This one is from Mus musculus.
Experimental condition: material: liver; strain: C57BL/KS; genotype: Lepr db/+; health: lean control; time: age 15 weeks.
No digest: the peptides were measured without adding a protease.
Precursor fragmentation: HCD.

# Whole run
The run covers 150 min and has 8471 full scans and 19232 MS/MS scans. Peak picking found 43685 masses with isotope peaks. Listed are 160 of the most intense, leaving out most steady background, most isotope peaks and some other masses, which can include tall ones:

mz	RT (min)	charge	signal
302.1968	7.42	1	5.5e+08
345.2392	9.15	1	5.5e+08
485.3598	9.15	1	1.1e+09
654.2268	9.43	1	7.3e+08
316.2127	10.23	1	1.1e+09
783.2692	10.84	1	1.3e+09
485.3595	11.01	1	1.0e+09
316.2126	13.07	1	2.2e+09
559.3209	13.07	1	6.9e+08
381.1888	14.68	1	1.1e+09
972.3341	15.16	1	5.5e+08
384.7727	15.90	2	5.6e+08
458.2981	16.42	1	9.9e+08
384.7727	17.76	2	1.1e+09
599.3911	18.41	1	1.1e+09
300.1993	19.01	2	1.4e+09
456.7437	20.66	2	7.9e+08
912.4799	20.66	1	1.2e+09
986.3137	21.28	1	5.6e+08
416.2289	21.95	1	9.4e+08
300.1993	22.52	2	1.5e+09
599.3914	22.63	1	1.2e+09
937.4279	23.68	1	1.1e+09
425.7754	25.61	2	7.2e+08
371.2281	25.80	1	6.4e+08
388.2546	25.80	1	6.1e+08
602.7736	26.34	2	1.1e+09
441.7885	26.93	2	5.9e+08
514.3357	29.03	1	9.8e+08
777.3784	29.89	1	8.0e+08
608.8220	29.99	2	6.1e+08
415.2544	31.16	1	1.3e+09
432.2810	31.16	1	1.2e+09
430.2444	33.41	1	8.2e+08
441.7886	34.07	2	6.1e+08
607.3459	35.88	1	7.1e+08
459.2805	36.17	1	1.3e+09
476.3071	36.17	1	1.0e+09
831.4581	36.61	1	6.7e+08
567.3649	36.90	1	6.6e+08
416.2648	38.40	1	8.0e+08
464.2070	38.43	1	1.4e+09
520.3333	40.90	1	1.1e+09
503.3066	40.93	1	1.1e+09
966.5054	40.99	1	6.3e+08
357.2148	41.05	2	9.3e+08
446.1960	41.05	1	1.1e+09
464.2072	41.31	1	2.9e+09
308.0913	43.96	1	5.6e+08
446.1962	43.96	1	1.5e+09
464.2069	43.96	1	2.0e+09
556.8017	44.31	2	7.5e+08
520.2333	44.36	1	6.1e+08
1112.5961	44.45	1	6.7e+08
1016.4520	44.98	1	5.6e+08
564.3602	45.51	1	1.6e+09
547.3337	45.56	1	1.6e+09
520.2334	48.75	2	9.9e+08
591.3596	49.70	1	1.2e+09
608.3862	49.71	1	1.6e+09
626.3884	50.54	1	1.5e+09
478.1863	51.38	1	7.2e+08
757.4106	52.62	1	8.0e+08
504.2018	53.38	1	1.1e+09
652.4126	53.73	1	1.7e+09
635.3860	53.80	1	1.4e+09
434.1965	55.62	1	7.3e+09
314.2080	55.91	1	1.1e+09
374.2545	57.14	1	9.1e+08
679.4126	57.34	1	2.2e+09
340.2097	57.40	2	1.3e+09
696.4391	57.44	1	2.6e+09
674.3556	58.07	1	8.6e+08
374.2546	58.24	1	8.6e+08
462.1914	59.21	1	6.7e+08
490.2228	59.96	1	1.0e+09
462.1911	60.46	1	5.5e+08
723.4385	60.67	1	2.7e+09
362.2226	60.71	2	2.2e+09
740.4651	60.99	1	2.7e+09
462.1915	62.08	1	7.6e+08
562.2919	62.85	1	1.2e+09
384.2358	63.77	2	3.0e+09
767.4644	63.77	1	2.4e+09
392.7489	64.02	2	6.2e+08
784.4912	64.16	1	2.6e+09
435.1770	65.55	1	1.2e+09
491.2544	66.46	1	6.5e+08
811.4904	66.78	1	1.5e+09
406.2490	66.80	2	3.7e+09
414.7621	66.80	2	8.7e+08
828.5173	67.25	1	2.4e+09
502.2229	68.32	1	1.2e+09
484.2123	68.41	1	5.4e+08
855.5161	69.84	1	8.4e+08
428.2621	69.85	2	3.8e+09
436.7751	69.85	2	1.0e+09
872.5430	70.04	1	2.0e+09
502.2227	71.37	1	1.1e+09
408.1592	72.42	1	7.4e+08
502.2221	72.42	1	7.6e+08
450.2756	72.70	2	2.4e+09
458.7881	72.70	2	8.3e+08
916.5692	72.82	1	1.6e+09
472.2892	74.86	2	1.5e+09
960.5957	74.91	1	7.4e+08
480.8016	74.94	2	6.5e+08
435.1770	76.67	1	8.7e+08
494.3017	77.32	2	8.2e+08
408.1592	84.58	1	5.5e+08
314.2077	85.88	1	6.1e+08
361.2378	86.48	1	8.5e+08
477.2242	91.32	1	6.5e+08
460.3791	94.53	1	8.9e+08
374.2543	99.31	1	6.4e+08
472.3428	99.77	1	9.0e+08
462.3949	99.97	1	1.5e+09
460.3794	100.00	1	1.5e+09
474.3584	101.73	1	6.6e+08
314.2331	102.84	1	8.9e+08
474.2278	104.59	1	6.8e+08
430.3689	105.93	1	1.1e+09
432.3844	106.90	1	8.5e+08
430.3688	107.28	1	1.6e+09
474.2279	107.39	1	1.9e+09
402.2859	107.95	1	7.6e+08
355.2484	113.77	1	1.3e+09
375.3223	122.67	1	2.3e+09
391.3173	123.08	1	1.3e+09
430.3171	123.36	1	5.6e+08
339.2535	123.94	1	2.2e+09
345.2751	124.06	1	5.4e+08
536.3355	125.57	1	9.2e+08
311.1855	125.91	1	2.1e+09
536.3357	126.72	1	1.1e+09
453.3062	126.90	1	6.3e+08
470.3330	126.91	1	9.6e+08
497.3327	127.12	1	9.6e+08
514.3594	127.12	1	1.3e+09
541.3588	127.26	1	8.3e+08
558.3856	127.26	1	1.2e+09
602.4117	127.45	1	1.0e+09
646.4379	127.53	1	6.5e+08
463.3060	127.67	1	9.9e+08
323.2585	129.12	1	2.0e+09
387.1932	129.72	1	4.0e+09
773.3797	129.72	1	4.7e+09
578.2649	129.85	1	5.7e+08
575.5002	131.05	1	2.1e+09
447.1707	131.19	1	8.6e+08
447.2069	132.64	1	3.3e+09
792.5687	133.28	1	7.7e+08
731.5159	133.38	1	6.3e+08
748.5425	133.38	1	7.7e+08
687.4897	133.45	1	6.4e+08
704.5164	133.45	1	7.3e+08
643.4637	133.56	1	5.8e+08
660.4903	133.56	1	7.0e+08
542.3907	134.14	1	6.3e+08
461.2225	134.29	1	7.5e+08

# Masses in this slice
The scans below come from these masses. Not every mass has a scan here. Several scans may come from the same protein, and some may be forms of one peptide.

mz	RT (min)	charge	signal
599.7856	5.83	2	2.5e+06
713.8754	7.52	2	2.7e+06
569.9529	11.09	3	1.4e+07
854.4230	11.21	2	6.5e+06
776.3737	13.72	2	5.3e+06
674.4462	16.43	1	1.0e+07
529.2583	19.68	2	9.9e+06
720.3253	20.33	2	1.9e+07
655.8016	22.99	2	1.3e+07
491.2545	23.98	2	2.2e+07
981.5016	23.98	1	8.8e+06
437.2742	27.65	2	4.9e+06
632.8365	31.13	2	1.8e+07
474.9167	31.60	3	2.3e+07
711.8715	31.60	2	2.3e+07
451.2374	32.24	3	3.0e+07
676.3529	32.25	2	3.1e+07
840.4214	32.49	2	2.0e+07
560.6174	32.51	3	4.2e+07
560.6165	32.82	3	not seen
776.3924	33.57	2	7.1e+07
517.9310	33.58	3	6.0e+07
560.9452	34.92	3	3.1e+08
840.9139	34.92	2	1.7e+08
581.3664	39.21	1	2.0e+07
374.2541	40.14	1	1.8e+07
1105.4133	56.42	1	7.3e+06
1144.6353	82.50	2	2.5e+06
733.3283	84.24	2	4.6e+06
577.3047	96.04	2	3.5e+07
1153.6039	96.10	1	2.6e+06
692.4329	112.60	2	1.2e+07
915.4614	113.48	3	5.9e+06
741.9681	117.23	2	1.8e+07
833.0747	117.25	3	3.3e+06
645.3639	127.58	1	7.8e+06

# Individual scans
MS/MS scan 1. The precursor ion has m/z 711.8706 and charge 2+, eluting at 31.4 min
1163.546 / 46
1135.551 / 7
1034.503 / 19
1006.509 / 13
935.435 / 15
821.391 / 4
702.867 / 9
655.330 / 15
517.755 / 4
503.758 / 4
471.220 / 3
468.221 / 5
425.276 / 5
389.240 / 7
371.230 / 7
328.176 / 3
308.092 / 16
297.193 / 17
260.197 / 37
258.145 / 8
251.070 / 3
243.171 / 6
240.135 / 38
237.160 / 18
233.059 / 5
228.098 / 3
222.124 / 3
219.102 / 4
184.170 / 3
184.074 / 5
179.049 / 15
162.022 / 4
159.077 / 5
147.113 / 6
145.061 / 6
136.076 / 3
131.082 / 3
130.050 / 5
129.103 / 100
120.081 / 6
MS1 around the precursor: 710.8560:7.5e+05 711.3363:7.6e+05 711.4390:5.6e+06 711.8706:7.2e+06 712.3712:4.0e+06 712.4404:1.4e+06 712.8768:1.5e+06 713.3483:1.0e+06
Candidate peptides:
1. ASSTGRNFNVEKI - very likely
From: Major urinary protein 11 (Mup11, P04938) (or a close relative)
Fragment ions: 120.081 (imm(F)) | 131.082 (a2) | 159.077 (b2) | 228.098 (b3-H2O) | 243.171 (y2-NH3) | 260.197 (y2) | 328.176 (GRN internal) | 371.230 (y3-H2O) | 389.240 (y3) | 468.221 (b9++) | 517.755 (b10++) | 702.867 (precursor-H2O++) | 821.391 (b8) | 935.435 (b9) | 1006.509 (a10) | 1034.503 (b10) | 1135.551 (a11) | 1163.546 (b11)

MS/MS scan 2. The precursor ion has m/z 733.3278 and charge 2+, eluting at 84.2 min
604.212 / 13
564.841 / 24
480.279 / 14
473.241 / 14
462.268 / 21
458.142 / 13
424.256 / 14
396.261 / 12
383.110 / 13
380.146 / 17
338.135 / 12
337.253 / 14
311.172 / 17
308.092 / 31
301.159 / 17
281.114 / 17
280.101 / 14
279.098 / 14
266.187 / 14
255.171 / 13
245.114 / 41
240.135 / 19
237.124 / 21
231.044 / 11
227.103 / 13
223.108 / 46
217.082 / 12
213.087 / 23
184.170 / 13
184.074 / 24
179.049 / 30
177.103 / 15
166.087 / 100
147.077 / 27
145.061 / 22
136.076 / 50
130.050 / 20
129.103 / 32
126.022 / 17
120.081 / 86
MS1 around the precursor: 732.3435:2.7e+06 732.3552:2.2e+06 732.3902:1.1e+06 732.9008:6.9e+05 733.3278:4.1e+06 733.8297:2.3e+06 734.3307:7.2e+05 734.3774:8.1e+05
Candidate peptides:
1. EKAGEYSVTYDGF - very likely
From: Major urinary protein 11 (Mup11, P04938) (or a close relative)
Fragment ions: 120.081 (imm(F)) | 136.076 (imm(Y)) | 166.087 (y1) | 223.108 (y2) | 240.135 (b2-H2O) | 311.172 (b3-H2O) | 338.135 (y3) | 380.146 (EYS internal)

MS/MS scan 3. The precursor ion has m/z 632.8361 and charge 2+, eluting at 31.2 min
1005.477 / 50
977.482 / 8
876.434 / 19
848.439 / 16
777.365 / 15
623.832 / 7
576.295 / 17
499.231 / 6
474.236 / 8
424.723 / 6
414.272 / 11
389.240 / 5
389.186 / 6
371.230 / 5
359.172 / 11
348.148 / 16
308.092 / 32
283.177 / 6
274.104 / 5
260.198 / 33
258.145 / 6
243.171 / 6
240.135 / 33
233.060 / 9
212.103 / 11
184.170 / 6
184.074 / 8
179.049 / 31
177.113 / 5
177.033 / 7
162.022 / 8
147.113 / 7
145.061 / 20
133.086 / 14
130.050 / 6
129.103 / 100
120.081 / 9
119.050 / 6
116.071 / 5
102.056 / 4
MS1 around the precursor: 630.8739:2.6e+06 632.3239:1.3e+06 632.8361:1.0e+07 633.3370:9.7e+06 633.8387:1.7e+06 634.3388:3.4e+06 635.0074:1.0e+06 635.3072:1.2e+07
Compared with scan 1, this peptide measures about 158.07 Da lighter. Shared peaks include that scan's y2 and y3. Moved by the same mass, divided by the ion's charge: that scan's b9 to 777.365 (b7 here), b9++ to 389.186 (b7++ here), b10 to 876.434 (b8 here), b11 to 1005.477 (b9 here).
Candidate peptides:
1. STGRNFNVEKI - very likely
From: Major urinary protein 11 (Mup11, P04938) (or a close relative)
Fragment ions: 102.056 (imm(E)) | 120.081 (imm(F)) | 243.171 (y2-NH3) | 260.198 (y2) | 371.230 (y3-H2O) | 389.186 (b7++) | 389.240 (y3) | 499.231 (b5-NH3) | 623.832 (precursor-H2O++) | 777.365 (b7) | 848.439 (a8) | 876.434 (b8) | 977.482 (a9) | 1005.477 (b9)

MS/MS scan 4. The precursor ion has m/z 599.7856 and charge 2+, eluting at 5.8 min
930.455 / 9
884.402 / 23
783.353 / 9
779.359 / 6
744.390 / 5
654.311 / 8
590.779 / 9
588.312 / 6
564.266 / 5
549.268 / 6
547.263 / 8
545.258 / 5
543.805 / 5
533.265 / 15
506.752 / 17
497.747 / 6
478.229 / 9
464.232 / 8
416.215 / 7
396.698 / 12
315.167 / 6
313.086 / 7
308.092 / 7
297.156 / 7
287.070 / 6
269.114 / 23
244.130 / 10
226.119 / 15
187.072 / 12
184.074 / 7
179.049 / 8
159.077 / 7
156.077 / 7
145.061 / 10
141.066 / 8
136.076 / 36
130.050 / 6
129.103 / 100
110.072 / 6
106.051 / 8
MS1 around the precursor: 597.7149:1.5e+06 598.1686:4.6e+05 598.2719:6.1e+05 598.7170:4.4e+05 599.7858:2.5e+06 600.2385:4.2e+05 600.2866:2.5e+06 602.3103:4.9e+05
Candidate peptides:
1. ADKTEKAGEYS - near certain
From: Major urinary protein 11 (Mup11, P04938) (or a close relative)
Fragment ions: 106.051 (y1) | 136.076 (imm(Y)) | 159.077 (a2) | 187.072 (b2) | 244.130 (DK internal) | 269.114 (y2) | 297.156 (b3-H2O) | 315.167 (b3) | 416.215 (b4) | 497.747 (y9-H2O++) | 506.752 (y9++) | 545.258 (b5) | 547.263 (b10++) | 564.266 (y10++) | 590.779 (precursor-H2O++) | 654.311 (y6) | 744.390 (b7) | 783.353 (y7) | 884.402 (y8) | 930.455 (b9)

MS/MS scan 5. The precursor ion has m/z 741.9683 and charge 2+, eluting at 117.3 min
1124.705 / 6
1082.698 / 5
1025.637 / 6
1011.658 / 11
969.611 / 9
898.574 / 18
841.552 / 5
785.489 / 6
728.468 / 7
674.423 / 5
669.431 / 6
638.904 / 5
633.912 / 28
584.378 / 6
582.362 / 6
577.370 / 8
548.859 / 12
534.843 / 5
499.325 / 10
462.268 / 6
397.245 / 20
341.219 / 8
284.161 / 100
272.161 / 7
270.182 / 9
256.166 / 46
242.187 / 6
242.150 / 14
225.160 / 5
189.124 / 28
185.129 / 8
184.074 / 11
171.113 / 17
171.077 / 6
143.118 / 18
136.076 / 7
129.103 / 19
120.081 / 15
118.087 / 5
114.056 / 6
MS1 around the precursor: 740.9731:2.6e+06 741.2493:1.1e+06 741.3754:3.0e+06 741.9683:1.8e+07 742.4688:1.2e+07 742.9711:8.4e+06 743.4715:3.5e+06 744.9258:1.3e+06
Candidate peptides:
1. [Acetyl]-AGLLKKTTGLVGLAV - near certain
From: NADH dehydrogenase [ubiquinone] 1 alpha subcomplex subunit 5 (Ndufa5, Q9CPP6)
Fragment ions: 114.056 (b1) | 118.087 (y1) | 171.077 (b2) | 171.113 (y2-H2O) | 185.129 (LA internal) | 189.124 (y2) | 242.150 (GLA internal) | 242.187 (LK internal) | 256.166 (a3) | 270.182 (GLV internal) | 272.161 (TGL internal) | 284.161 (b3) | 341.219 (y4-H2O) | 397.245 (b4) | 534.843 (y11-H2O++) | 582.362 (b12-H2O++) | 638.904 (b13-H2O++) | 674.423 (b14-H2O++) | 1025.637 (b10) | 1124.705 (b11)

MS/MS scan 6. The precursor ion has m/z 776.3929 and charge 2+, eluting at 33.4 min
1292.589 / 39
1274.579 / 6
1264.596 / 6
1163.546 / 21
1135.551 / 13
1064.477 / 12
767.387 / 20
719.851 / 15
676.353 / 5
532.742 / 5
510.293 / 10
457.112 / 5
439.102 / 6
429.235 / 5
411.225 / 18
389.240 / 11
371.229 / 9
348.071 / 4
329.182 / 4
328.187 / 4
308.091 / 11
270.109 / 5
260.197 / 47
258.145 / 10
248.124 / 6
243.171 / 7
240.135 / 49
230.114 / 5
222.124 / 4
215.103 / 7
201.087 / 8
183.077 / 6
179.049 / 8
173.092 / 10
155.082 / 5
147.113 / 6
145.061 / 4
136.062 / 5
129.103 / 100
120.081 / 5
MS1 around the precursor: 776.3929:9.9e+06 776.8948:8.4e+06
Compared with scan 1, the neutral mass is about 129.04 Da heavier. The peaks in common include that scan's y2 and y3. Moved by the same mass, divided by the ion's charge: that scan's b9 to 1064.477 (b10 here), b9++ to 532.742 (b10++ here), b10 to 1163.546 (b11 here), b11 to 1292.589 (b12 here).
Candidate peptides:
1. EASSTGRNFNVEKI - very likely
From: Major urinary protein 11 (Mup11, P04938) (or a close relative)
Fragment ions: 120.081 (imm(F)) | 173.092 (a2) | 183.077 (b2-H2O) | 201.087 (b2) | 240.135 (EK-H2O internal) | 243.171 (y2-NH3) | 258.145 (EK internal) | 260.197 (y2) | 270.109 (b3-H2O) | 371.229 (y3-H2O) | 389.240 (y3) | 532.742 (b10++) | 676.353 (y12++) | 767.387 (precursor-H2O++) | 1064.477 (b10) | 1135.551 (a11) | 1163.546 (b11) | 1264.596 (a12) | 1274.579 (b12-H2O) | 1292.589 (b12)

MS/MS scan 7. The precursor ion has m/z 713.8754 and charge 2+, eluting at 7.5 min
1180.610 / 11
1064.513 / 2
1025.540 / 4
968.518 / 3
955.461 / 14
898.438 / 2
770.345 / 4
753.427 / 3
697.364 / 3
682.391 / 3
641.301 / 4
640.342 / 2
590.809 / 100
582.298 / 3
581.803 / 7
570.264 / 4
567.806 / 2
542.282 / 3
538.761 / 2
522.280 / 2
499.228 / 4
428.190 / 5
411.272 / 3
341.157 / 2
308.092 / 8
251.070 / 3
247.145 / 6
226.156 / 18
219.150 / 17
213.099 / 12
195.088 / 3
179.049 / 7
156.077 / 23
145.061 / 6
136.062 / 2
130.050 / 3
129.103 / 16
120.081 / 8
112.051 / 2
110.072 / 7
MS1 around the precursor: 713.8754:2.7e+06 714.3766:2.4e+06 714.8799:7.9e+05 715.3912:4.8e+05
Candidate peptides:
1. FVPKGKEAAASQGH - near certain
From: Methionine-R-sulfoxide reductase B1 (Msrb1, Q9JLC3)
Fragment ions: 110.072 (imm(H)) | 120.081 (imm(F)) | 156.077 (y1) | 195.088 (y2-H2O) | 213.099 (y2) | 219.150 (a2) | 226.156 (PK internal) | 247.145 (b2) | 341.157 (y3) | 411.272 (PKGK internal) | 428.190 (y4) | 499.228 (y5) | 542.282 (y11++) | 570.264 (y6) | 581.803 (y12-H2O++) | 582.298 (y12-NH3++) | 590.809 (y12++) | 640.342 (y13++) | 641.301 (y7) | 770.345 (y8) | 898.438 (y9) | 955.461 (y10) | 1180.610 (y12)

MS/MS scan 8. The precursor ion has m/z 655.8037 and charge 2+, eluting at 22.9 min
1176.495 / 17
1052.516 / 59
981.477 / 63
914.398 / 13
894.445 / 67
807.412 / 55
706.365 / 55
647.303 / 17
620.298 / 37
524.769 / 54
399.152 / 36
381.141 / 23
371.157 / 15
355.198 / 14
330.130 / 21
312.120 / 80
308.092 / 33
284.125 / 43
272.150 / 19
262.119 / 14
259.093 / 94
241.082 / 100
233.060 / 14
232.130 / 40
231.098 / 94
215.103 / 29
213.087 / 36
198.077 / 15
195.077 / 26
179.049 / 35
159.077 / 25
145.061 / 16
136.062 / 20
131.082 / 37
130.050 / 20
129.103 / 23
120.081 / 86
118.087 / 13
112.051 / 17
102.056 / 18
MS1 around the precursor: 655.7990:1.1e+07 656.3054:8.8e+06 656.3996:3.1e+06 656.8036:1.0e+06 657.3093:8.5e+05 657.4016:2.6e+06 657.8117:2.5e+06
Candidate peptides:
1. EEASSTGRNFNV - near certain
From: Major urinary protein 11 (Mup11, P04938) (or a close relative)
Fragment ions: 102.056 (a1) | 118.087 (y1) | 120.081 (imm(F)) | 131.082 (AS-CO internal) | 159.077 (AS internal) | 215.103 (y2-NH3) | 231.098 (a2) | 232.130 (y2) | 241.082 (b2-H2O) | 259.093 (b2) | 262.119 (NF internal) | 312.120 (b3-H2O) | 330.130 (b3) | 399.152 (b4-H2O) | 706.365 (y6) | 807.412 (y7) | 894.445 (y8) | 914.398 (b9-H2O) | 981.477 (y9) | 1052.516 (y10) | 1176.495 (b11-NH3)

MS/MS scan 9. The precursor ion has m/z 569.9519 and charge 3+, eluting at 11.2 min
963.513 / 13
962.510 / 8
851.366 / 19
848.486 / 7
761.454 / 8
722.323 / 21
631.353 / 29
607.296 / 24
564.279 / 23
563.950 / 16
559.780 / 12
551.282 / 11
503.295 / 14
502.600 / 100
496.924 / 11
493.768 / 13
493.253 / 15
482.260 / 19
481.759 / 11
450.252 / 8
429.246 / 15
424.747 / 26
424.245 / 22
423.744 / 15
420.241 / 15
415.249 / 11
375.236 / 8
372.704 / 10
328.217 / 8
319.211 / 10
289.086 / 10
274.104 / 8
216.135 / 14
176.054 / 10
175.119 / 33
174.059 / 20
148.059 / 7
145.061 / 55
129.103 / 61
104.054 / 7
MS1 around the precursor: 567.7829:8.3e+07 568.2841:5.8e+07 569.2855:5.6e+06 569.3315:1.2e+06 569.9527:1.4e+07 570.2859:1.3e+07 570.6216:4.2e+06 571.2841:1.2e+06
Candidate peptides:
1. SDKREKIEDNGNFR - very likely
From: Major urinary protein 11 (Mup11, P04938) (or a close relative)
Fragment ions: 175.119 (y1) | 372.704 (b6++) | 420.241 (b7-H2O++) | 429.246 (b7++) | 493.253 (y4) | 493.768 (b8++) | 502.600 (y12+++) | 551.282 (b9++) | 563.950 (precursor-H2O+++) | 564.279 (precursor-NH3+++) | 607.296 (y5) | 722.323 (y6) | 851.366 (y7)

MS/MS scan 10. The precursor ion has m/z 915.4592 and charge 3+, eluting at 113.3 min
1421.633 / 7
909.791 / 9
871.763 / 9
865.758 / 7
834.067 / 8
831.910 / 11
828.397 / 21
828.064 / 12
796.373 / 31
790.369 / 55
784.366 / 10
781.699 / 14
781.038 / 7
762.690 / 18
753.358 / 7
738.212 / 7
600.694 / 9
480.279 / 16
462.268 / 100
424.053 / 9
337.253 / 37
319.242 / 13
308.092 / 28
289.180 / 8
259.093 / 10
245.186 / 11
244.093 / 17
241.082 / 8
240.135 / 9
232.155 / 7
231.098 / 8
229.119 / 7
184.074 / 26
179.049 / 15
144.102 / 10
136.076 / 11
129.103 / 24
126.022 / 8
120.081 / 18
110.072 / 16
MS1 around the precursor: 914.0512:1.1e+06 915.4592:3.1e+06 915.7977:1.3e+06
Candidate peptides:
1. EEASSTGRNFNVEKINGEWHTIIL - toss-up
From: Major urinary protein 11 (Mup11, P04938) (or a close relative), if the peptide is right
Fragment ions: 110.072 (imm(H)) | 120.081 (imm(F)) | 231.098 (a2) | 241.082 (b2-H2O) | 245.186 (y2) | 259.093 (b2) | 831.910 (b15++) | 909.791 (precursor-NH3+++) | 1421.633 (b13)

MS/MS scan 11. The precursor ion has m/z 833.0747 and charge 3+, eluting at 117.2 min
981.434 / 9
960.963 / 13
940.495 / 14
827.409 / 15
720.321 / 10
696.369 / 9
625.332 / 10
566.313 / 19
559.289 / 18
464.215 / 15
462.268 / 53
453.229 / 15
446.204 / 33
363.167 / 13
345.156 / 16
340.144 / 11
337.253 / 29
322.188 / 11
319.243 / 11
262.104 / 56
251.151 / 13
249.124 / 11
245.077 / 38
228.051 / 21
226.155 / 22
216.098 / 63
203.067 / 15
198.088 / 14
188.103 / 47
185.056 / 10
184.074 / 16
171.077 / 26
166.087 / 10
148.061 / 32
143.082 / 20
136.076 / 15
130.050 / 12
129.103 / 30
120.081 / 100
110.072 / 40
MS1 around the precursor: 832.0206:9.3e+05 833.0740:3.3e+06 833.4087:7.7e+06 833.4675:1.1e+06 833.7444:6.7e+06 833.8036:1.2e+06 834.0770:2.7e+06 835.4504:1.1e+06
Candidate peptides:
1. NTFTIPKTDYDNFLMAHLINE - near certain
From: Major urinary protein 11 (Mup11, P04938) (or a close relative)
Fragment ions: 110.072 (imm(H)) | 120.081 (imm(F)) | 130.050 (y1-H2O) | 136.076 (imm(Y)) | 148.061 (y1) | 188.103 (a2) | 198.088 (b2-H2O) | 216.098 (b2) | 226.155 (PK internal) | 245.077 (y2-NH3) | 249.124 (TF internal) | 251.151 (HL internal) | 262.104 (y2) | 322.188 (AHL internal) | 340.144 (MAH internal) | 345.156 (b3-H2O) | 363.167 (b3) | 446.204 (b4-H2O) | 453.229 (LMAH internal) | 464.215 (b4) | 559.289 (b5-H2O) | 625.332 (y5) | 696.369 (y6) | 720.321 (PKTDYD internal) | 827.409 (y7) | 940.495 (y8) | 960.963 (y16++)

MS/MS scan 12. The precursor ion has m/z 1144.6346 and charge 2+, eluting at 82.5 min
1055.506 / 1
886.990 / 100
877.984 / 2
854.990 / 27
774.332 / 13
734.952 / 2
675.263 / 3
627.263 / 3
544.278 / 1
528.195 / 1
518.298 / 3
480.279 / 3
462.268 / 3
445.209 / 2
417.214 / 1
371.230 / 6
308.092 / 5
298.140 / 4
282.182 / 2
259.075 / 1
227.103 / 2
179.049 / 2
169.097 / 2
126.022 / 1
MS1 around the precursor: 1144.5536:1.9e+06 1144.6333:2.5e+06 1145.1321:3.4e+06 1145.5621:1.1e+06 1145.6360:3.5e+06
Candidate peptides: unknown

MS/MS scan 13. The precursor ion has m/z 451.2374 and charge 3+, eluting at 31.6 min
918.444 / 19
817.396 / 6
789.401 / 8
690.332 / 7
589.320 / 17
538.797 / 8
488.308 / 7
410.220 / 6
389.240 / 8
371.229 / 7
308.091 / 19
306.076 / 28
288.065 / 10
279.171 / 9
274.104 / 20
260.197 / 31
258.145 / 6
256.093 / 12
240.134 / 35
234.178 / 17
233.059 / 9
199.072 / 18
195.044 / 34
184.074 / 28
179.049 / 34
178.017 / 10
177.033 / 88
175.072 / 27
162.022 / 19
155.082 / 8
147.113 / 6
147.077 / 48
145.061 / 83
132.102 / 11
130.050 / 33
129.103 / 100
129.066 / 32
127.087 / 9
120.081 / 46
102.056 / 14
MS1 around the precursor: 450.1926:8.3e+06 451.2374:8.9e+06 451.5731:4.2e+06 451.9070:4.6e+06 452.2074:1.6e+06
Candidate peptides:
1. SSTGRNFNVEKI - near certain
From: Major urinary protein 11 (Mup11, P04938) (or a close relative)
Fragment ions: 102.056 (imm(E)) | 120.081 (imm(F)) | 132.102 (y1) | 147.077 (a2) | 175.072 (b2) | 260.197 (y2) | 371.229 (y3-H2O) | 389.240 (y3) | 488.308 (y4) | 538.797 (y9++) | 589.320 (y10++)

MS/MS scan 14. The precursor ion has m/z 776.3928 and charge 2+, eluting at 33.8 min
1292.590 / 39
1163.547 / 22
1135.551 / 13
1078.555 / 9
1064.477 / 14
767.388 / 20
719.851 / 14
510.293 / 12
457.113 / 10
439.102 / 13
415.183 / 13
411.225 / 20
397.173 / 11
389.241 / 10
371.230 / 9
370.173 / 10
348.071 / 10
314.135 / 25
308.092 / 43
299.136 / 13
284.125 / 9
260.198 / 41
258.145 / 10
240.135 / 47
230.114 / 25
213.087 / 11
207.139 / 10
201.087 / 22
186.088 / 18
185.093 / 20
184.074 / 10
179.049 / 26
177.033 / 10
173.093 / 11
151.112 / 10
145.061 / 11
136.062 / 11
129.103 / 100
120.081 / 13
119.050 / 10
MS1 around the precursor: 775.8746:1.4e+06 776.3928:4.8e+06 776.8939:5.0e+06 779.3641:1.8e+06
The same precursor as scan 6 and at about the same time. Shared peaks include scan 6's b2, b10, b11, b12, y2 and y3.
Candidate peptides:
1. EASSTGRNFNVEKI - very likely
From: Major urinary protein 11 (Mup11, P04938) (or a close relative)
Fragment ions: 120.081 (imm(F)) | 173.093 (a2) | 201.087 (b2) | 260.198 (y2) | 371.230 (y3-H2O) | 389.241 (y3) | 767.388 (precursor-H2O++) | 1064.477 (b10) | 1135.551 (a11) | 1163.547 (b11) | 1292.590 (b12)

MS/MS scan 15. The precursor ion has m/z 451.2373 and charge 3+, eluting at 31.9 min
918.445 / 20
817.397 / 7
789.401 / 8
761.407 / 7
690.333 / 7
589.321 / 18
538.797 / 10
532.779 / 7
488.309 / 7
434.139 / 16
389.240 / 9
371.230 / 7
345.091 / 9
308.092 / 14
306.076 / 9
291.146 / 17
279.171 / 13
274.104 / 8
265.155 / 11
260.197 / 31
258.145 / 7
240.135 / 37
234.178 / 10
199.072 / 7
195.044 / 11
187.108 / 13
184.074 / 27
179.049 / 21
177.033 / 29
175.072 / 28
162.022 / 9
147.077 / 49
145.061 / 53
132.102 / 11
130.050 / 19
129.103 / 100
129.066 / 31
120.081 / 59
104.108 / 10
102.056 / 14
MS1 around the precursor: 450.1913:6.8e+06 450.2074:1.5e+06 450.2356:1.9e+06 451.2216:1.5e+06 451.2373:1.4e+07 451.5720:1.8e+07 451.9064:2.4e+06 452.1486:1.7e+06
The same precursor as scan 13 and at about the same time. Recurring here: that scan's b2, y1, y2, y3, y4, y9++ and y10++.
Candidate peptides:
1. SSTGRNFNVEKI - near certain
From: Major urinary protein 11 (Mup11, P04938) (or a close relative)
Fragment ions: 102.056 (imm(E)) | 120.081 (imm(F)) | 132.102 (y1) | 147.077 (a2) | 175.072 (b2) | 260.197 (y2) | 371.230 (y3-H2O) | 389.240 (y3) | 488.309 (y4) | 538.797 (y9++) | 589.321 (y10++)

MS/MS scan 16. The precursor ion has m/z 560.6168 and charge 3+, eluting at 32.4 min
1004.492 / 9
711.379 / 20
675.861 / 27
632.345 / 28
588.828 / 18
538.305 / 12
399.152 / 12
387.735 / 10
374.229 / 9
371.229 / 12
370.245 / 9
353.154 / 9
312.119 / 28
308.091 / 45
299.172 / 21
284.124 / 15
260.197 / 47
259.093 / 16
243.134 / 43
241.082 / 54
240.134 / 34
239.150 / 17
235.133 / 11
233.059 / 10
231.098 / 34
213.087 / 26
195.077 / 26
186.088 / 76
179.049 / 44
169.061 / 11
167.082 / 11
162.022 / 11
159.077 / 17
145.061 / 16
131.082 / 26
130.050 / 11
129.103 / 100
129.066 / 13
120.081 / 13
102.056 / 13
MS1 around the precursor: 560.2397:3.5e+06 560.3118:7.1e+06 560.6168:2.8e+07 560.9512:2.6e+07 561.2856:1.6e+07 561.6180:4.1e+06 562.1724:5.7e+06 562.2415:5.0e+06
Candidate peptides:
1. EEASSTGRNFNVQKI - very likely
From: a variant or close relative of Major urinary protein 11 (Mup11, P04938)
Fragment ions: 102.056 (a1) | 120.081 (imm(F)) | 231.098 (a2) | 241.082 (b2-H2O) | 259.093 (b2) | 260.197 (y2) | 312.119 (b3-H2O) | 370.245 (y3-H2O) | 371.229 (y3-NH3) | 399.152 (b4-H2O) | 538.305 (y9++) | 588.828 (y10++) | 632.345 (y11++) | 675.861 (y12++) | 711.379 (y13++)

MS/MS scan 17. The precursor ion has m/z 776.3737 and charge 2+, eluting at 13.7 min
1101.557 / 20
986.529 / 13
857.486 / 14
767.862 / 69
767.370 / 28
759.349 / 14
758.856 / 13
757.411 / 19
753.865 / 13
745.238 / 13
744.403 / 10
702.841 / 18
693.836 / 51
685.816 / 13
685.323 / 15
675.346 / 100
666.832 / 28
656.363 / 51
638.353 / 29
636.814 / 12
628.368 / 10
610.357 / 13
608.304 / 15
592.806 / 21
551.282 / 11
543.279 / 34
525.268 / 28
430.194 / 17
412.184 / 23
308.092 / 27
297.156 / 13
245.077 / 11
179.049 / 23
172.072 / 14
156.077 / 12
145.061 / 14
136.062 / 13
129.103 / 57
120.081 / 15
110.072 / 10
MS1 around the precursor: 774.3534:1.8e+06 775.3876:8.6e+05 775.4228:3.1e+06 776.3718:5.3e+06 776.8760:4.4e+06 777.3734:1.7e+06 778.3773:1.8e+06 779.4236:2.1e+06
Candidate peptides:
1. SDKREKIEDNGNF - near certain
From: Major urinary protein 11 (Mup11, P04938) (or a close relative)
Fragment ions: 120.081 (imm(F)) | 172.072 (NG internal) | 245.077 (ED internal) | 551.282 (b9++) | 608.304 (b10++) | 636.814 (b11++) | 666.832 (y11-NH3++) | 675.346 (y11++) | 685.323 (b12-NH3++) | 693.836 (b12++) | 744.403 (b6) | 767.370 (precursor-H2O++) | 767.862 (precursor-NH3++) | 857.486 (b7) | 986.529 (b8) | 1101.557 (b9)

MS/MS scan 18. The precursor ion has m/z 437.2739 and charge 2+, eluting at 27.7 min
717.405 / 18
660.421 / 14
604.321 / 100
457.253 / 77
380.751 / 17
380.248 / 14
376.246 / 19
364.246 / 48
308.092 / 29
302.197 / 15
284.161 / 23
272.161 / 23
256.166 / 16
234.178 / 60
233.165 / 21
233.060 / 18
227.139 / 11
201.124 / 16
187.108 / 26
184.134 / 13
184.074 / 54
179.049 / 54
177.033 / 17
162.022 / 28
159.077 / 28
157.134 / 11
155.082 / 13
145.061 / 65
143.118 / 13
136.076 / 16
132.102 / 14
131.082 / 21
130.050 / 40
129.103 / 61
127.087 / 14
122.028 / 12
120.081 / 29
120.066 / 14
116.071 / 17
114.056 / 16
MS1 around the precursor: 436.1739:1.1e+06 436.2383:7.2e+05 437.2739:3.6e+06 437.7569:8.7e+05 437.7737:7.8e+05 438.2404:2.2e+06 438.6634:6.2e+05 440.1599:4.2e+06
Candidate peptides:
1. [Acetyl]-AGLLKKTT - very likely
From: NADH dehydrogenase [ubiquinone] 1 alpha subcomplex subunit 5 (Ndufa5, Q9CPP6)
Fragment ions: 114.056 (b1) | 120.066 (y1) | 256.166 (a3) | 284.161 (b3) | 380.751 (y7++)

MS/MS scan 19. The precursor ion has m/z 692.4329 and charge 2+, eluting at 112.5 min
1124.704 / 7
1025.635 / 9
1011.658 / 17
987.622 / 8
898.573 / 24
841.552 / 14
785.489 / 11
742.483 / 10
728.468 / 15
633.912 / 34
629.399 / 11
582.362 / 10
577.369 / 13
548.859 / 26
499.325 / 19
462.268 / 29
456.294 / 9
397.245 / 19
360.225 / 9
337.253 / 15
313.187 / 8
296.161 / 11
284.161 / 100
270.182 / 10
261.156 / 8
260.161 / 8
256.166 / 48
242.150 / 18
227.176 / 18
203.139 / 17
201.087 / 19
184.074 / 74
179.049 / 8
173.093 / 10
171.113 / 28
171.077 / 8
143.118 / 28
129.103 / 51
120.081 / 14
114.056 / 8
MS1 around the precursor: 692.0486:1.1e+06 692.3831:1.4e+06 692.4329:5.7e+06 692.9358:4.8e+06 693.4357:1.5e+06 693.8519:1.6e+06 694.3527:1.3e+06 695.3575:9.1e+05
Compared with scan 5, the neutral mass is about 99.07 Da lighter. The peaks in common include that scan's b1, b2, b3, b4, b10 and b11.
Candidate peptides:
1. [Acetyl]-AGLLKKTTGLVGLA - near certain
From: NADH dehydrogenase [ubiquinone] 1 alpha subcomplex subunit 5 (Ndufa5, Q9CPP6)
Fragment ions: 114.056 (b1) | 171.077 (b2) | 203.139 (y2) | 242.150 (y3-H2O) | 256.166 (a3) | 260.161 (y3) | 270.182 (GLV internal) | 284.161 (b3) | 397.245 (b4) | 582.362 (b12-H2O++) | 987.622 (y10) | 1025.635 (b10) | 1124.704 (b11)

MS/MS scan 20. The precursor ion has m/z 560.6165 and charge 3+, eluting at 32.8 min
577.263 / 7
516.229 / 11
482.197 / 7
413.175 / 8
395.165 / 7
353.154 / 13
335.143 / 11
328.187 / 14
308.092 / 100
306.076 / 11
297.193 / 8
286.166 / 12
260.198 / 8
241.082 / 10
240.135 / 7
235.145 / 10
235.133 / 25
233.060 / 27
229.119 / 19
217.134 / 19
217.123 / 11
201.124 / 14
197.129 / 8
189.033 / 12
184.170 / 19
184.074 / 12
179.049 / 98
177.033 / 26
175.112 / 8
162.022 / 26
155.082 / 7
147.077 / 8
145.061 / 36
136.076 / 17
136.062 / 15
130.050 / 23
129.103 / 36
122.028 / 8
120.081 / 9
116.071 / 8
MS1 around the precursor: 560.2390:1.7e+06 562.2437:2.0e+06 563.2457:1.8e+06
Candidate peptides:
1. EEASSTGRNFNVQKI - toss-up
From: a variant or close relative of Major urinary protein 11 (Mup11, P04938), if the peptide is right
Fragment ions: 120.081 (imm(F)) | 241.082 (b2-H2O) | 260.198 (y2)

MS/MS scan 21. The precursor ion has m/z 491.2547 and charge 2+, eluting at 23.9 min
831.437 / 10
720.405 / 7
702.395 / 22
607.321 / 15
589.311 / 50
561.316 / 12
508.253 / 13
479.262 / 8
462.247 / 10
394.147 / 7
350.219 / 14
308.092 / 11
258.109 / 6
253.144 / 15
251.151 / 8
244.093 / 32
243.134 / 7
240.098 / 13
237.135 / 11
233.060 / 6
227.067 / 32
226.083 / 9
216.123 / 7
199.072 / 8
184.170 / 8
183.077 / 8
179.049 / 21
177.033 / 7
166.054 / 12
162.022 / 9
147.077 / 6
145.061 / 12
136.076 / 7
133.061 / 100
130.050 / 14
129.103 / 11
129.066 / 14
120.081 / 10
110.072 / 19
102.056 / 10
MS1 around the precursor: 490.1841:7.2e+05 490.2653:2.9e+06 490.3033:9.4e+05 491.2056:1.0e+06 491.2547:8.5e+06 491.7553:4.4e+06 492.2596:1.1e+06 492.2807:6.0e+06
Candidate peptides:
1. EQIHVLEN - near certain
From: Major urinary protein 11 (Mup11, P04938) (or a close relative)
Fragment ions: 102.056 (a1) | 110.072 (imm(H)) | 133.061 (y1) | 237.135 (HV internal) | 240.098 (b2-H2O) | 243.134 (LE internal) | 244.093 (y2-H2O) | 251.151 (IH internal) | 258.109 (b2) | 350.219 (IHV internal) | 479.262 (HVLE internal) | 508.253 (b4) | 589.311 (b5-H2O) | 607.321 (b5) | 702.395 (b6-H2O) | 720.405 (b6) | 831.437 (b7-H2O)

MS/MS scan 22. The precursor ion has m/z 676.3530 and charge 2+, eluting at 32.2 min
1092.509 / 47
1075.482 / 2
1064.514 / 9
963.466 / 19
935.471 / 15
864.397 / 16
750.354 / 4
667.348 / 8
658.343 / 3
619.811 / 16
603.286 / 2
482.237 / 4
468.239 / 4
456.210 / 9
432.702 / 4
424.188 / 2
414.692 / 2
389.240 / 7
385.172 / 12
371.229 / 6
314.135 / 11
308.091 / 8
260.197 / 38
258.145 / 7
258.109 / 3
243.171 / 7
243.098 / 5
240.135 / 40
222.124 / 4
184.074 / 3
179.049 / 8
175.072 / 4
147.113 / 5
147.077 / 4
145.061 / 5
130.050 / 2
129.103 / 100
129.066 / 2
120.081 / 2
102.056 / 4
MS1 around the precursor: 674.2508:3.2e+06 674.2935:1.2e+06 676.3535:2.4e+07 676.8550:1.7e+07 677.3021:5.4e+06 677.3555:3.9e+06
Same neutral mass as scan 13, in a different charge state. Shared peaks include that scan's b2, y2 and y3.
Candidate peptides:
1. SSTGRNFNVEKI - near certain
From: Major urinary protein 11 (Mup11, P04938) (or a close relative)
Fragment ions: 102.056 (imm(E)) | 120.081 (imm(F)) | 147.077 (a2) | 175.072 (b2) | 243.171 (y2-NH3) | 258.109 (b3-H2O) | 260.197 (y2) | 371.229 (y3-H2O) | 389.240 (y3) | 424.188 (b8-NH3++) | 432.702 (b8++) | 482.237 (b9++) | 603.286 (b6) | 667.348 (precursor-H2O++) | 750.354 (b7) | 864.397 (b8) | 935.471 (a9) | 963.466 (b9) | 1064.514 (a10) | 1075.482 (b10-NH3) | 1092.509 (b10)

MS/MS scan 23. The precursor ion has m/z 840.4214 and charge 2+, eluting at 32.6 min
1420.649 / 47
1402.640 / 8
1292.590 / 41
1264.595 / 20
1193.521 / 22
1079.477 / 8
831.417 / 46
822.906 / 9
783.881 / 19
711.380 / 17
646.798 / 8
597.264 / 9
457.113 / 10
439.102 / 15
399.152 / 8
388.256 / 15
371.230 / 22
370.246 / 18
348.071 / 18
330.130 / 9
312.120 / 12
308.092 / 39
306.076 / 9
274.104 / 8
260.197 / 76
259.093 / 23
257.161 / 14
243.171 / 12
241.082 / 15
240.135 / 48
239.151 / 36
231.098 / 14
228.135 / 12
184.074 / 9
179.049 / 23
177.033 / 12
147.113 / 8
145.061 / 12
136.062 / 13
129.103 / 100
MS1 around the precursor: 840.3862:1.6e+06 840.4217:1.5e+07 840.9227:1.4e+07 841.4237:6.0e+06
The same neutral mass as scan 16, at another charge and at about the same time. Recurring here: that scan's b2, y2 and y13++.
Candidate peptides:
1. EEASSTGRNFNVQKI - very likely
From: a variant or close relative of Major urinary protein 11 (Mup11, P04938)
Fragment ions: 228.135 (VQ internal) | 231.098 (a2) | 241.082 (b2-H2O) | 243.171 (y2-NH3) | 257.161 (QK internal) | 259.093 (b2) | 260.197 (y2) | 312.120 (b3-H2O) | 330.130 (b3) | 370.246 (y3-H2O) | 371.230 (y3-NH3) | 388.256 (y3) | 399.152 (b4-H2O) | 597.264 (b11++) | 646.798 (b12++) | 711.380 (y13++) | 831.417 (precursor-H2O++) | 1079.477 (b10) | 1193.521 (b11) | 1264.595 (a12) | 1292.590 (b12) | 1402.640 (b13-H2O) | 1420.649 (b13)

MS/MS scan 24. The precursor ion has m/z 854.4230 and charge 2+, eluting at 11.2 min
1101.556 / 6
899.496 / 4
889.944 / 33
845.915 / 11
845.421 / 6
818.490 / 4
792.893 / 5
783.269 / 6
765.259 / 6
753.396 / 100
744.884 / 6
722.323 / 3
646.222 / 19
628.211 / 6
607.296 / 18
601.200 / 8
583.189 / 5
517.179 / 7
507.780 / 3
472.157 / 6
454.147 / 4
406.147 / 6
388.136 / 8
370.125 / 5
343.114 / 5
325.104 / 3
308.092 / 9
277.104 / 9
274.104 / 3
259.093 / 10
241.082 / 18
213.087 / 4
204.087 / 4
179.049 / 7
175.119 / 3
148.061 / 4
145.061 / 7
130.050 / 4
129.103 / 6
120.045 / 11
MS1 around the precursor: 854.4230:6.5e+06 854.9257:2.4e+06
The same neutral mass as scan 9, at another charge and at about the same time. The peaks in common include that scan's y1, y5 and y6.
Candidate peptides:
1. SDKREKIEDNGNFR - very likely
From: Major urinary protein 11 (Mup11, P04938) (or a close relative)
Fragment ions: 175.119 (y1) | 607.296 (y5) | 722.323 (y6) | 744.884 (y12-NH3++) | 753.396 (y12++) | 845.421 (precursor-H2O++) | 845.915 (precursor-NH3++) | 1101.556 (b9)

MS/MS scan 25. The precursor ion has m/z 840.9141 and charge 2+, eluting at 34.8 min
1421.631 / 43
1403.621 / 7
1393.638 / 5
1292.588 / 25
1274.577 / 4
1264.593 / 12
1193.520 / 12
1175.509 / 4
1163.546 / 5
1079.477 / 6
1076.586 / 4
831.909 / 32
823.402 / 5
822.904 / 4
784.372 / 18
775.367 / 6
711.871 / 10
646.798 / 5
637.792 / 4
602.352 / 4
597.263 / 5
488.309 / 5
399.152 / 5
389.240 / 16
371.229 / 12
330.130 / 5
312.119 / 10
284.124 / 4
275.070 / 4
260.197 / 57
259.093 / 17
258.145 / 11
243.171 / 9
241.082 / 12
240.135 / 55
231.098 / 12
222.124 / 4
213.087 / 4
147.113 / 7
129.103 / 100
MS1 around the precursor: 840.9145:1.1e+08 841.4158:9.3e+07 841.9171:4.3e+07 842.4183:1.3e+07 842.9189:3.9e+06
Against scan 6, this peptide measures about 129.04 Da heavier. Recurring here: scan 6's y2 and y3. Shifted by that mass, divided by the ion's charge: that scan's b2 to 330.130 (b3 here), b10 to 1193.520 (b11 here), b10++ to 597.263 (b11++ here), b11 to 1292.588 (b12 here), b12 to 1421.631 (b13 here).
Candidate peptides:
1. EEASSTGRNFNVEKI - near certain
From: Major urinary protein 11 (Mup11, P04938) (or a close relative)
Fragment ions: 231.098 (a2) | 240.135 (EK-H2O internal) | 241.082 (b2-H2O) | 243.171 (y2-NH3) | 258.145 (EK internal) | 259.093 (b2) | 260.197 (y2) | 312.119 (b3-H2O) | 330.130 (b3) | 371.229 (y3-H2O) | 389.240 (y3) | 399.152 (b4-H2O) | 488.309 (y4) | 597.263 (b11++) | 602.352 (y5) | 637.792 (b12-H2O++) | 646.798 (b12++) | 711.871 (y13++) | 775.367 (b14++) | 831.909 (precursor-H2O++) | 1076.586 (y9) | 1079.477 (b10) | 1175.509 (b11-H2O) | 1193.520 (b11) | 1264.593 (a12) | 1274.577 (b12-H2O) | 1292.588 (b12) | 1393.638 (a13) | 1403.621 (b13-H2O) | 1421.631 (b13)

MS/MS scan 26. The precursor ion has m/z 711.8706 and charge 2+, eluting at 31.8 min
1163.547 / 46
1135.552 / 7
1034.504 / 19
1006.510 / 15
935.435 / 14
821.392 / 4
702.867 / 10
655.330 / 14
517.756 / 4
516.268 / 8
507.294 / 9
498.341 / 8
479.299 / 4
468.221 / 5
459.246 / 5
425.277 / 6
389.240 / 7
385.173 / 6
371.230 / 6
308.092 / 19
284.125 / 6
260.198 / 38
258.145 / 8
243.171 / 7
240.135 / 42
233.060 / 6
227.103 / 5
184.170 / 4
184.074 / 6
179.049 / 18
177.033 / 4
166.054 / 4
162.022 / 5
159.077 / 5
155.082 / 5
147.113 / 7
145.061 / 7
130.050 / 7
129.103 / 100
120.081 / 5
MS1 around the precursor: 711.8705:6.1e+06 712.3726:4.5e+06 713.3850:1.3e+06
Same precursor as scan 1 and at about the same time. Shared peaks include scan 1's b8, b9, b9++, b10, b10++, b11, y2 and y3.
Candidate peptides:
1. ASSTGRNFNVEKI - very likely
From: Major urinary protein 11 (Mup11, P04938) (or a close relative)
Fragment ions: 120.081 (imm(F)) | 159.077 (b2) | 243.171 (y2-NH3) | 260.198 (y2) | 371.230 (y3-H2O) | 389.240 (y3) | 468.221 (b9++) | 517.756 (b10++) | 702.867 (precursor-H2O++) | 821.392 (b8) | 935.435 (b9) | 1006.510 (a10) | 1034.504 (b10) | 1135.552 (a11) | 1163.547 (b11)

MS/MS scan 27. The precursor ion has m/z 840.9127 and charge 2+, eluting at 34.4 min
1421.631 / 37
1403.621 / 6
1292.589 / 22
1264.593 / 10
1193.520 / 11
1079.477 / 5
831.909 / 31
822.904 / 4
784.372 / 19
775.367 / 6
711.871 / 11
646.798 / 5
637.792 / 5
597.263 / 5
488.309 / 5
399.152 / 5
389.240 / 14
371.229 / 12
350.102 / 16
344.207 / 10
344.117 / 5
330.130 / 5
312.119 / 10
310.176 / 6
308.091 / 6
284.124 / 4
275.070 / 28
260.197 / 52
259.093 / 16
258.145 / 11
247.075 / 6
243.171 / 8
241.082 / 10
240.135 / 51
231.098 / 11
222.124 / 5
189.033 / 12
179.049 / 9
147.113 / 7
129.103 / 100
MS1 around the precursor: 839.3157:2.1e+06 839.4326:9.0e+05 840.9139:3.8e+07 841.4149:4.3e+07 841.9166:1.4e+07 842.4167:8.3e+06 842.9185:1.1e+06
The same precursor as scan 25 and at about the same time. Shared peaks include scan 25's b12, b12++, b13, b14++, y2, y3, y4 and y13++.
Candidate peptides:
1. EEASSTGRNFNVEKI - near certain
From: Major urinary protein 11 (Mup11, P04938) (or a close relative)
Fragment ions: 231.098 (a2) | 240.135 (EK-H2O internal) | 241.082 (b2-H2O) | 243.171 (y2-NH3) | 258.145 (EK internal) | 259.093 (b2) | 260.197 (y2) | 312.119 (b3-H2O) | 330.130 (b3) | 371.229 (y3-H2O) | 389.240 (y3) | 399.152 (b4-H2O) | 488.309 (y4) | 597.263 (b11++) | 637.792 (b12-H2O++) | 646.798 (b12++) | 711.871 (y13++) | 775.367 (b14++) | 831.909 (precursor-H2O++) | 1079.477 (b10) | 1193.520 (b11) | 1264.593 (a12) | 1292.589 (b12) | 1403.621 (b13-H2O) | 1421.631 (b13)

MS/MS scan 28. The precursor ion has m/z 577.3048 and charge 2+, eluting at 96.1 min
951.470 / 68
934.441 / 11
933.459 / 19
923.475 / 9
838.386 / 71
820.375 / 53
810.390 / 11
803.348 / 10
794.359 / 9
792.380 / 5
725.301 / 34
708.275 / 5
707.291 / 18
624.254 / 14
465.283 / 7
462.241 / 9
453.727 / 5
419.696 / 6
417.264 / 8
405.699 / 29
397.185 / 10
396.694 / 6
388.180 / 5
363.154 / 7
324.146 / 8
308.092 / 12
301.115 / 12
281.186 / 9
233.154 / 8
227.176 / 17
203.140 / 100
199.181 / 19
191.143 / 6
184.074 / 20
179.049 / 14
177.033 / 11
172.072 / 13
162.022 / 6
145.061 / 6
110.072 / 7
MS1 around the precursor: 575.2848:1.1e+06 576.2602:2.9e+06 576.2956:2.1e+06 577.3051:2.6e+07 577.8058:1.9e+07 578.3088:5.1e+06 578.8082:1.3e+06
Candidate peptides:
1. NGEWHTIILA - very likely
From: Major urinary protein 11 (Mup11, P04938) (or a close relative)
Fragment ions: 110.072 (imm(H)) | 172.072 (b2) | 199.181 (II-CO internal) | 203.140 (y2) | 227.176 (II internal) | 301.115 (b3) | 324.146 (WH internal) | 363.154 (b6++) | 419.696 (b7++) | 465.283 (HTII internal) | 624.254 (b5) | 707.291 (b6-H2O) | 708.275 (b6-NH3) | 725.301 (b6) | 810.390 (a7) | 820.375 (b7-H2O) | 838.386 (b7) | 923.475 (a8) | 933.459 (b8-H2O) | 934.441 (b8-NH3) | 951.470 (b8)

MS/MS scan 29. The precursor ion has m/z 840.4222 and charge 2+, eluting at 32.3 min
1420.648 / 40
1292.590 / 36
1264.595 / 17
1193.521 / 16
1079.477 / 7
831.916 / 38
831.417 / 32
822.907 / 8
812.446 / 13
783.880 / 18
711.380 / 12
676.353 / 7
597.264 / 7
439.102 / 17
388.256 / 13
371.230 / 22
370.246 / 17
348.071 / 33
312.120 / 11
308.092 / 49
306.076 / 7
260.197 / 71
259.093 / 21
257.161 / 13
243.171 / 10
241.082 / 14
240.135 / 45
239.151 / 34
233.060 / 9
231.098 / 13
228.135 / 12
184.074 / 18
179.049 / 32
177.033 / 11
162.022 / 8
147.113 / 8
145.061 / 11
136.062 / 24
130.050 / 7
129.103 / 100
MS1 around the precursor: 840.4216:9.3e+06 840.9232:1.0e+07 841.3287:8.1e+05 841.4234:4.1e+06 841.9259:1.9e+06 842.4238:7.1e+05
Same neutral mass as scan 16, at another charge and at about the same time. The peaks in common include that scan's b2, y2 and y13++.
Candidate peptides:
1. EEASSTGRNFNVQKI - very likely
From: a variant or close relative of Major urinary protein 11 (Mup11, P04938)
Fragment ions: 228.135 (VQ internal) | 231.098 (a2) | 241.082 (b2-H2O) | 243.171 (y2-NH3) | 257.161 (QK internal) | 259.093 (b2) | 260.197 (y2) | 312.120 (b3-H2O) | 370.246 (y3-H2O) | 371.230 (y3-NH3) | 388.256 (y3) | 597.264 (b11++) | 711.380 (y13++) | 831.417 (precursor-H2O++) | 831.916 (precursor-NH3++) | 1079.477 (b10) | 1193.521 (b11) | 1264.595 (a12) | 1292.590 (b12) | 1420.648 (b13)

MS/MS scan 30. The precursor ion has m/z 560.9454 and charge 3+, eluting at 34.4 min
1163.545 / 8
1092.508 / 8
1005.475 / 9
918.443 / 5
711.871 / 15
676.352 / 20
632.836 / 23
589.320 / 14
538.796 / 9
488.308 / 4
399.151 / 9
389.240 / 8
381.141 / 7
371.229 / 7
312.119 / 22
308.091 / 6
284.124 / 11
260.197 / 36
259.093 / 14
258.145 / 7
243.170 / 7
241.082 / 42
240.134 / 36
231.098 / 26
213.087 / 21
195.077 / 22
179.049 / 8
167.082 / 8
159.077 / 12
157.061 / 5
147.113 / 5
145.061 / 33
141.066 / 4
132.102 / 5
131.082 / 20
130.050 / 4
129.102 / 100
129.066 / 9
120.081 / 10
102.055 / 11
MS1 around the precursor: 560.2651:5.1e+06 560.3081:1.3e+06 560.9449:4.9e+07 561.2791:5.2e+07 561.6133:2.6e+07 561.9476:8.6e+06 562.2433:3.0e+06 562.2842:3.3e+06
Same neutral mass as scan 25, in a different charge state and at about the same time. Shared peaks include that scan's b2, y2, y3, y4 and y13++.
Candidate peptides:
1. EEASSTGRNFNVEKI - near certain
From: Major urinary protein 11 (Mup11, P04938) (or a close relative)
Fragment ions: 102.055 (a1) | 120.081 (imm(F)) | 131.082 (AS-CO internal) | 132.102 (y1) | 141.066 (AS-H2O internal) | 159.077 (AS internal) | 231.098 (a2) | 240.134 (EK-H2O internal) | 241.082 (b2-H2O) | 243.170 (y2-NH3) | 258.145 (EK internal) | 259.093 (b2) | 260.197 (y2) | 312.119 (b3-H2O) | 371.229 (y3-H2O) | 389.240 (y3) | 399.151 (b4-H2O) | 488.308 (y4) | 538.796 (y9++) | 589.320 (y10++) | 632.836 (y11++) | 676.352 (y12++) | 711.871 (y13++)

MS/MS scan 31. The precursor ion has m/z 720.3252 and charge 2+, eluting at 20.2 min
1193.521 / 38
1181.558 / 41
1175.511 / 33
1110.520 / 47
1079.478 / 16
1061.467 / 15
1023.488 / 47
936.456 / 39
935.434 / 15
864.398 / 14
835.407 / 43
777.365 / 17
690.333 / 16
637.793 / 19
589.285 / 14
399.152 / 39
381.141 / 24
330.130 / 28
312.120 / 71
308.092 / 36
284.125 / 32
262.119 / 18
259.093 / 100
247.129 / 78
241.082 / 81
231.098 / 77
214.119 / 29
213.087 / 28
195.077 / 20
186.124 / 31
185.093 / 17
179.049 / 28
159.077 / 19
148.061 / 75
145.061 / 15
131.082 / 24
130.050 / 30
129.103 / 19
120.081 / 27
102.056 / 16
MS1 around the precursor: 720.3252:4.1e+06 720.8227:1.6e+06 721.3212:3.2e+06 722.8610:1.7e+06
Against scan 8, the neutral mass is about 129.04 Da heavier. Recurring here: scan 8's b2 and b3. Moved by the same mass: scan 8's y1 to 247.129 (y2 here), y6 to 835.407 (y7 here), y7 to 936.456 (y8 here), y8 to 1023.488 (y9 here), y9 to 1110.520 (y10 here).
Candidate peptides:
1. EEASSTGRNFNVE - near certain
From: Major urinary protein 11 (Mup11, P04938) (or a close relative)
Fragment ions: 102.056 (a1) | 120.081 (imm(F)) | 130.050 (y1-H2O) | 131.082 (AS-CO internal) | 148.061 (y1) | 159.077 (AS internal) | 186.124 (NV-CO internal) | 214.119 (NV internal) | 231.098 (a2) | 241.082 (b2-H2O) | 247.129 (y2) | 259.093 (b2) | 262.119 (NF internal) | 312.120 (b3-H2O) | 330.130 (b3) | 399.152 (b4-H2O) | 637.793 (b12-H2O++) | 835.407 (y7) | 936.456 (y8) | 1023.488 (y9) | 1061.467 (b10-H2O) | 1079.478 (b10) | 1110.520 (y10) | 1175.511 (b11-H2O) | 1181.558 (y11) | 1193.521 (b11)

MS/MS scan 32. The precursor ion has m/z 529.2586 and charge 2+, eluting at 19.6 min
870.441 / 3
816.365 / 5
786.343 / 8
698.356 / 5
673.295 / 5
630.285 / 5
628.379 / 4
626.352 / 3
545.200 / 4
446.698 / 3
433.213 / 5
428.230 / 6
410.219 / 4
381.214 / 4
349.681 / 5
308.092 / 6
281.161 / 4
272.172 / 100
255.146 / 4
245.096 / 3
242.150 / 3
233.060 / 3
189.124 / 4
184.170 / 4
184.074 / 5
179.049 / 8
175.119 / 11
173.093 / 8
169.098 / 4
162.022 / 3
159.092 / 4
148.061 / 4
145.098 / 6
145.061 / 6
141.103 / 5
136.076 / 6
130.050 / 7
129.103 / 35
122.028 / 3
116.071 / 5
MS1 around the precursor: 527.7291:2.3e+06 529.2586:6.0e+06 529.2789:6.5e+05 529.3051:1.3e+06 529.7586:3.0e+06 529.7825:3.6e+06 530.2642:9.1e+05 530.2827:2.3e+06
Candidate peptides:
1. [Acetyl]-AKWGEGDPR - likely
From: Activator of 90 kDa heat shock protein ATPase homolog 1 (Ahsa1, Q8BK64), if the peptide is right
Fragment ions: 159.092 (imm(W)) | 175.119 (y1) | 242.150 (b2) | 255.146 (y2-NH3) | 272.172 (y2) | 410.219 (b3-H2O) | 428.230 (b3) | 630.285 (y6) | 786.343 (b7) | 816.365 (y7)

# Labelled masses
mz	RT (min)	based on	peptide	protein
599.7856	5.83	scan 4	ADKTEKAGEYS	Mup11 (or a close relative)
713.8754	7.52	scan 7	FVPKGKEAAASQGH	Msrb1
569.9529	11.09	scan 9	SDKREKIEDNGNFR	Mup11 (or a close relative)
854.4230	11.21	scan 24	SDKREKIEDNGNFR	Mup11 (or a close relative)
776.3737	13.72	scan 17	SDKREKIEDNGNF	Mup11 (or a close relative)
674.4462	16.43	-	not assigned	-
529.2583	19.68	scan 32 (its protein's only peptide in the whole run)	[Acetyl]-AKWGEGDPR (uncertain)	Ahsa1, if the peptide is right (rests on one peptide)
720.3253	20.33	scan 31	EEASSTGRNFNVE	Mup11 (or a close relative)
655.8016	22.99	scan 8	EEASSTGRNFNV	Mup11 (or a close relative)
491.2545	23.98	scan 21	EQIHVLEN	Mup11 (or a close relative)
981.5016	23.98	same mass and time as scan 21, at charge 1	EQIHVLEN	Mup11 (or a close relative)
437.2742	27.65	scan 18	[Acetyl]-AGLLKKTT	Ndufa5
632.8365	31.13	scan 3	STGRNFNVEKI	Mup11 (or a close relative)
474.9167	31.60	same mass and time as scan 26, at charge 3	ASSTGRNFNVEKI	Mup11 (or a close relative)
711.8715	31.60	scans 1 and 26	ASSTGRNFNVEKI	Mup11 (or a close relative)
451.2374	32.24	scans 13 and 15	SSTGRNFNVEKI	Mup11 (or a close relative)
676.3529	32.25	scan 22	SSTGRNFNVEKI	Mup11 (or a close relative)
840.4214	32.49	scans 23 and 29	EEASSTGRNFNVQKI	a variant or close relative of Mup11
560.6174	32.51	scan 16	EEASSTGRNFNVQKI	a variant or close relative of Mup11
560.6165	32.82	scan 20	EEASSTGRNFNVQKI (uncertain)	a variant or close relative of Mup11, if the peptide is right
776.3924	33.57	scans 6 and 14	EASSTGRNFNVEKI	Mup11 (or a close relative)
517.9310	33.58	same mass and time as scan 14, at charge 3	EASSTGRNFNVEKI	Mup11 (or a close relative)
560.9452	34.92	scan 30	EEASSTGRNFNVEKI	Mup11 (or a close relative)
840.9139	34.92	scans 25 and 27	EEASSTGRNFNVEKI	Mup11 (or a close relative)
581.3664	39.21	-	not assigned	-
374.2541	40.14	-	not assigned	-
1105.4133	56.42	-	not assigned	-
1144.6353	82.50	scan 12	not assigned	-
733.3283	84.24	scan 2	EKAGEYSVTYDGF	Mup11 (or a close relative)
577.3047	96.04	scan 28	NGEWHTIILA	Mup11 (or a close relative)
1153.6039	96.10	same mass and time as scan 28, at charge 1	NGEWHTIILA	Mup11 (or a close relative)
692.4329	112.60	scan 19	[Acetyl]-AGLLKKTTGLVGLA	Ndufa5
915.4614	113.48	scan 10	EEASSTGRNFNVEKINGEWHTIIL (uncertain)	Mup11 (or a close relative), if the peptide is right
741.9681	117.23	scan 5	[Acetyl]-AGLLKKTTGLVGLAV	Ndufa5
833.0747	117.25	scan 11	NTFTIPKTDYDNFLMAHLINE	Mup11 (or a close relative)
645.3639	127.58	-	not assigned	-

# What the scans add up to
- Scans 1, 2, 3, 4, 6, 8, 9, 11, 13, 14, 15, 16, 17, 21, 22, 23, 24, 25, 26, 27, 28, 29, 30 and 31: 15 peptides of Major urinary protein 11 (Mup11, P04938) or of its close relatives. Scans 10 and 20 may belong here too.
- Scans 5, 18 and 19: 3 peptides of NADH dehydrogenase [ubiquinone] 1 alpha subcomplex subunit 5 (Ndufa5, Q9CPP6). These scans cover residues 2-16 of its 116 residues.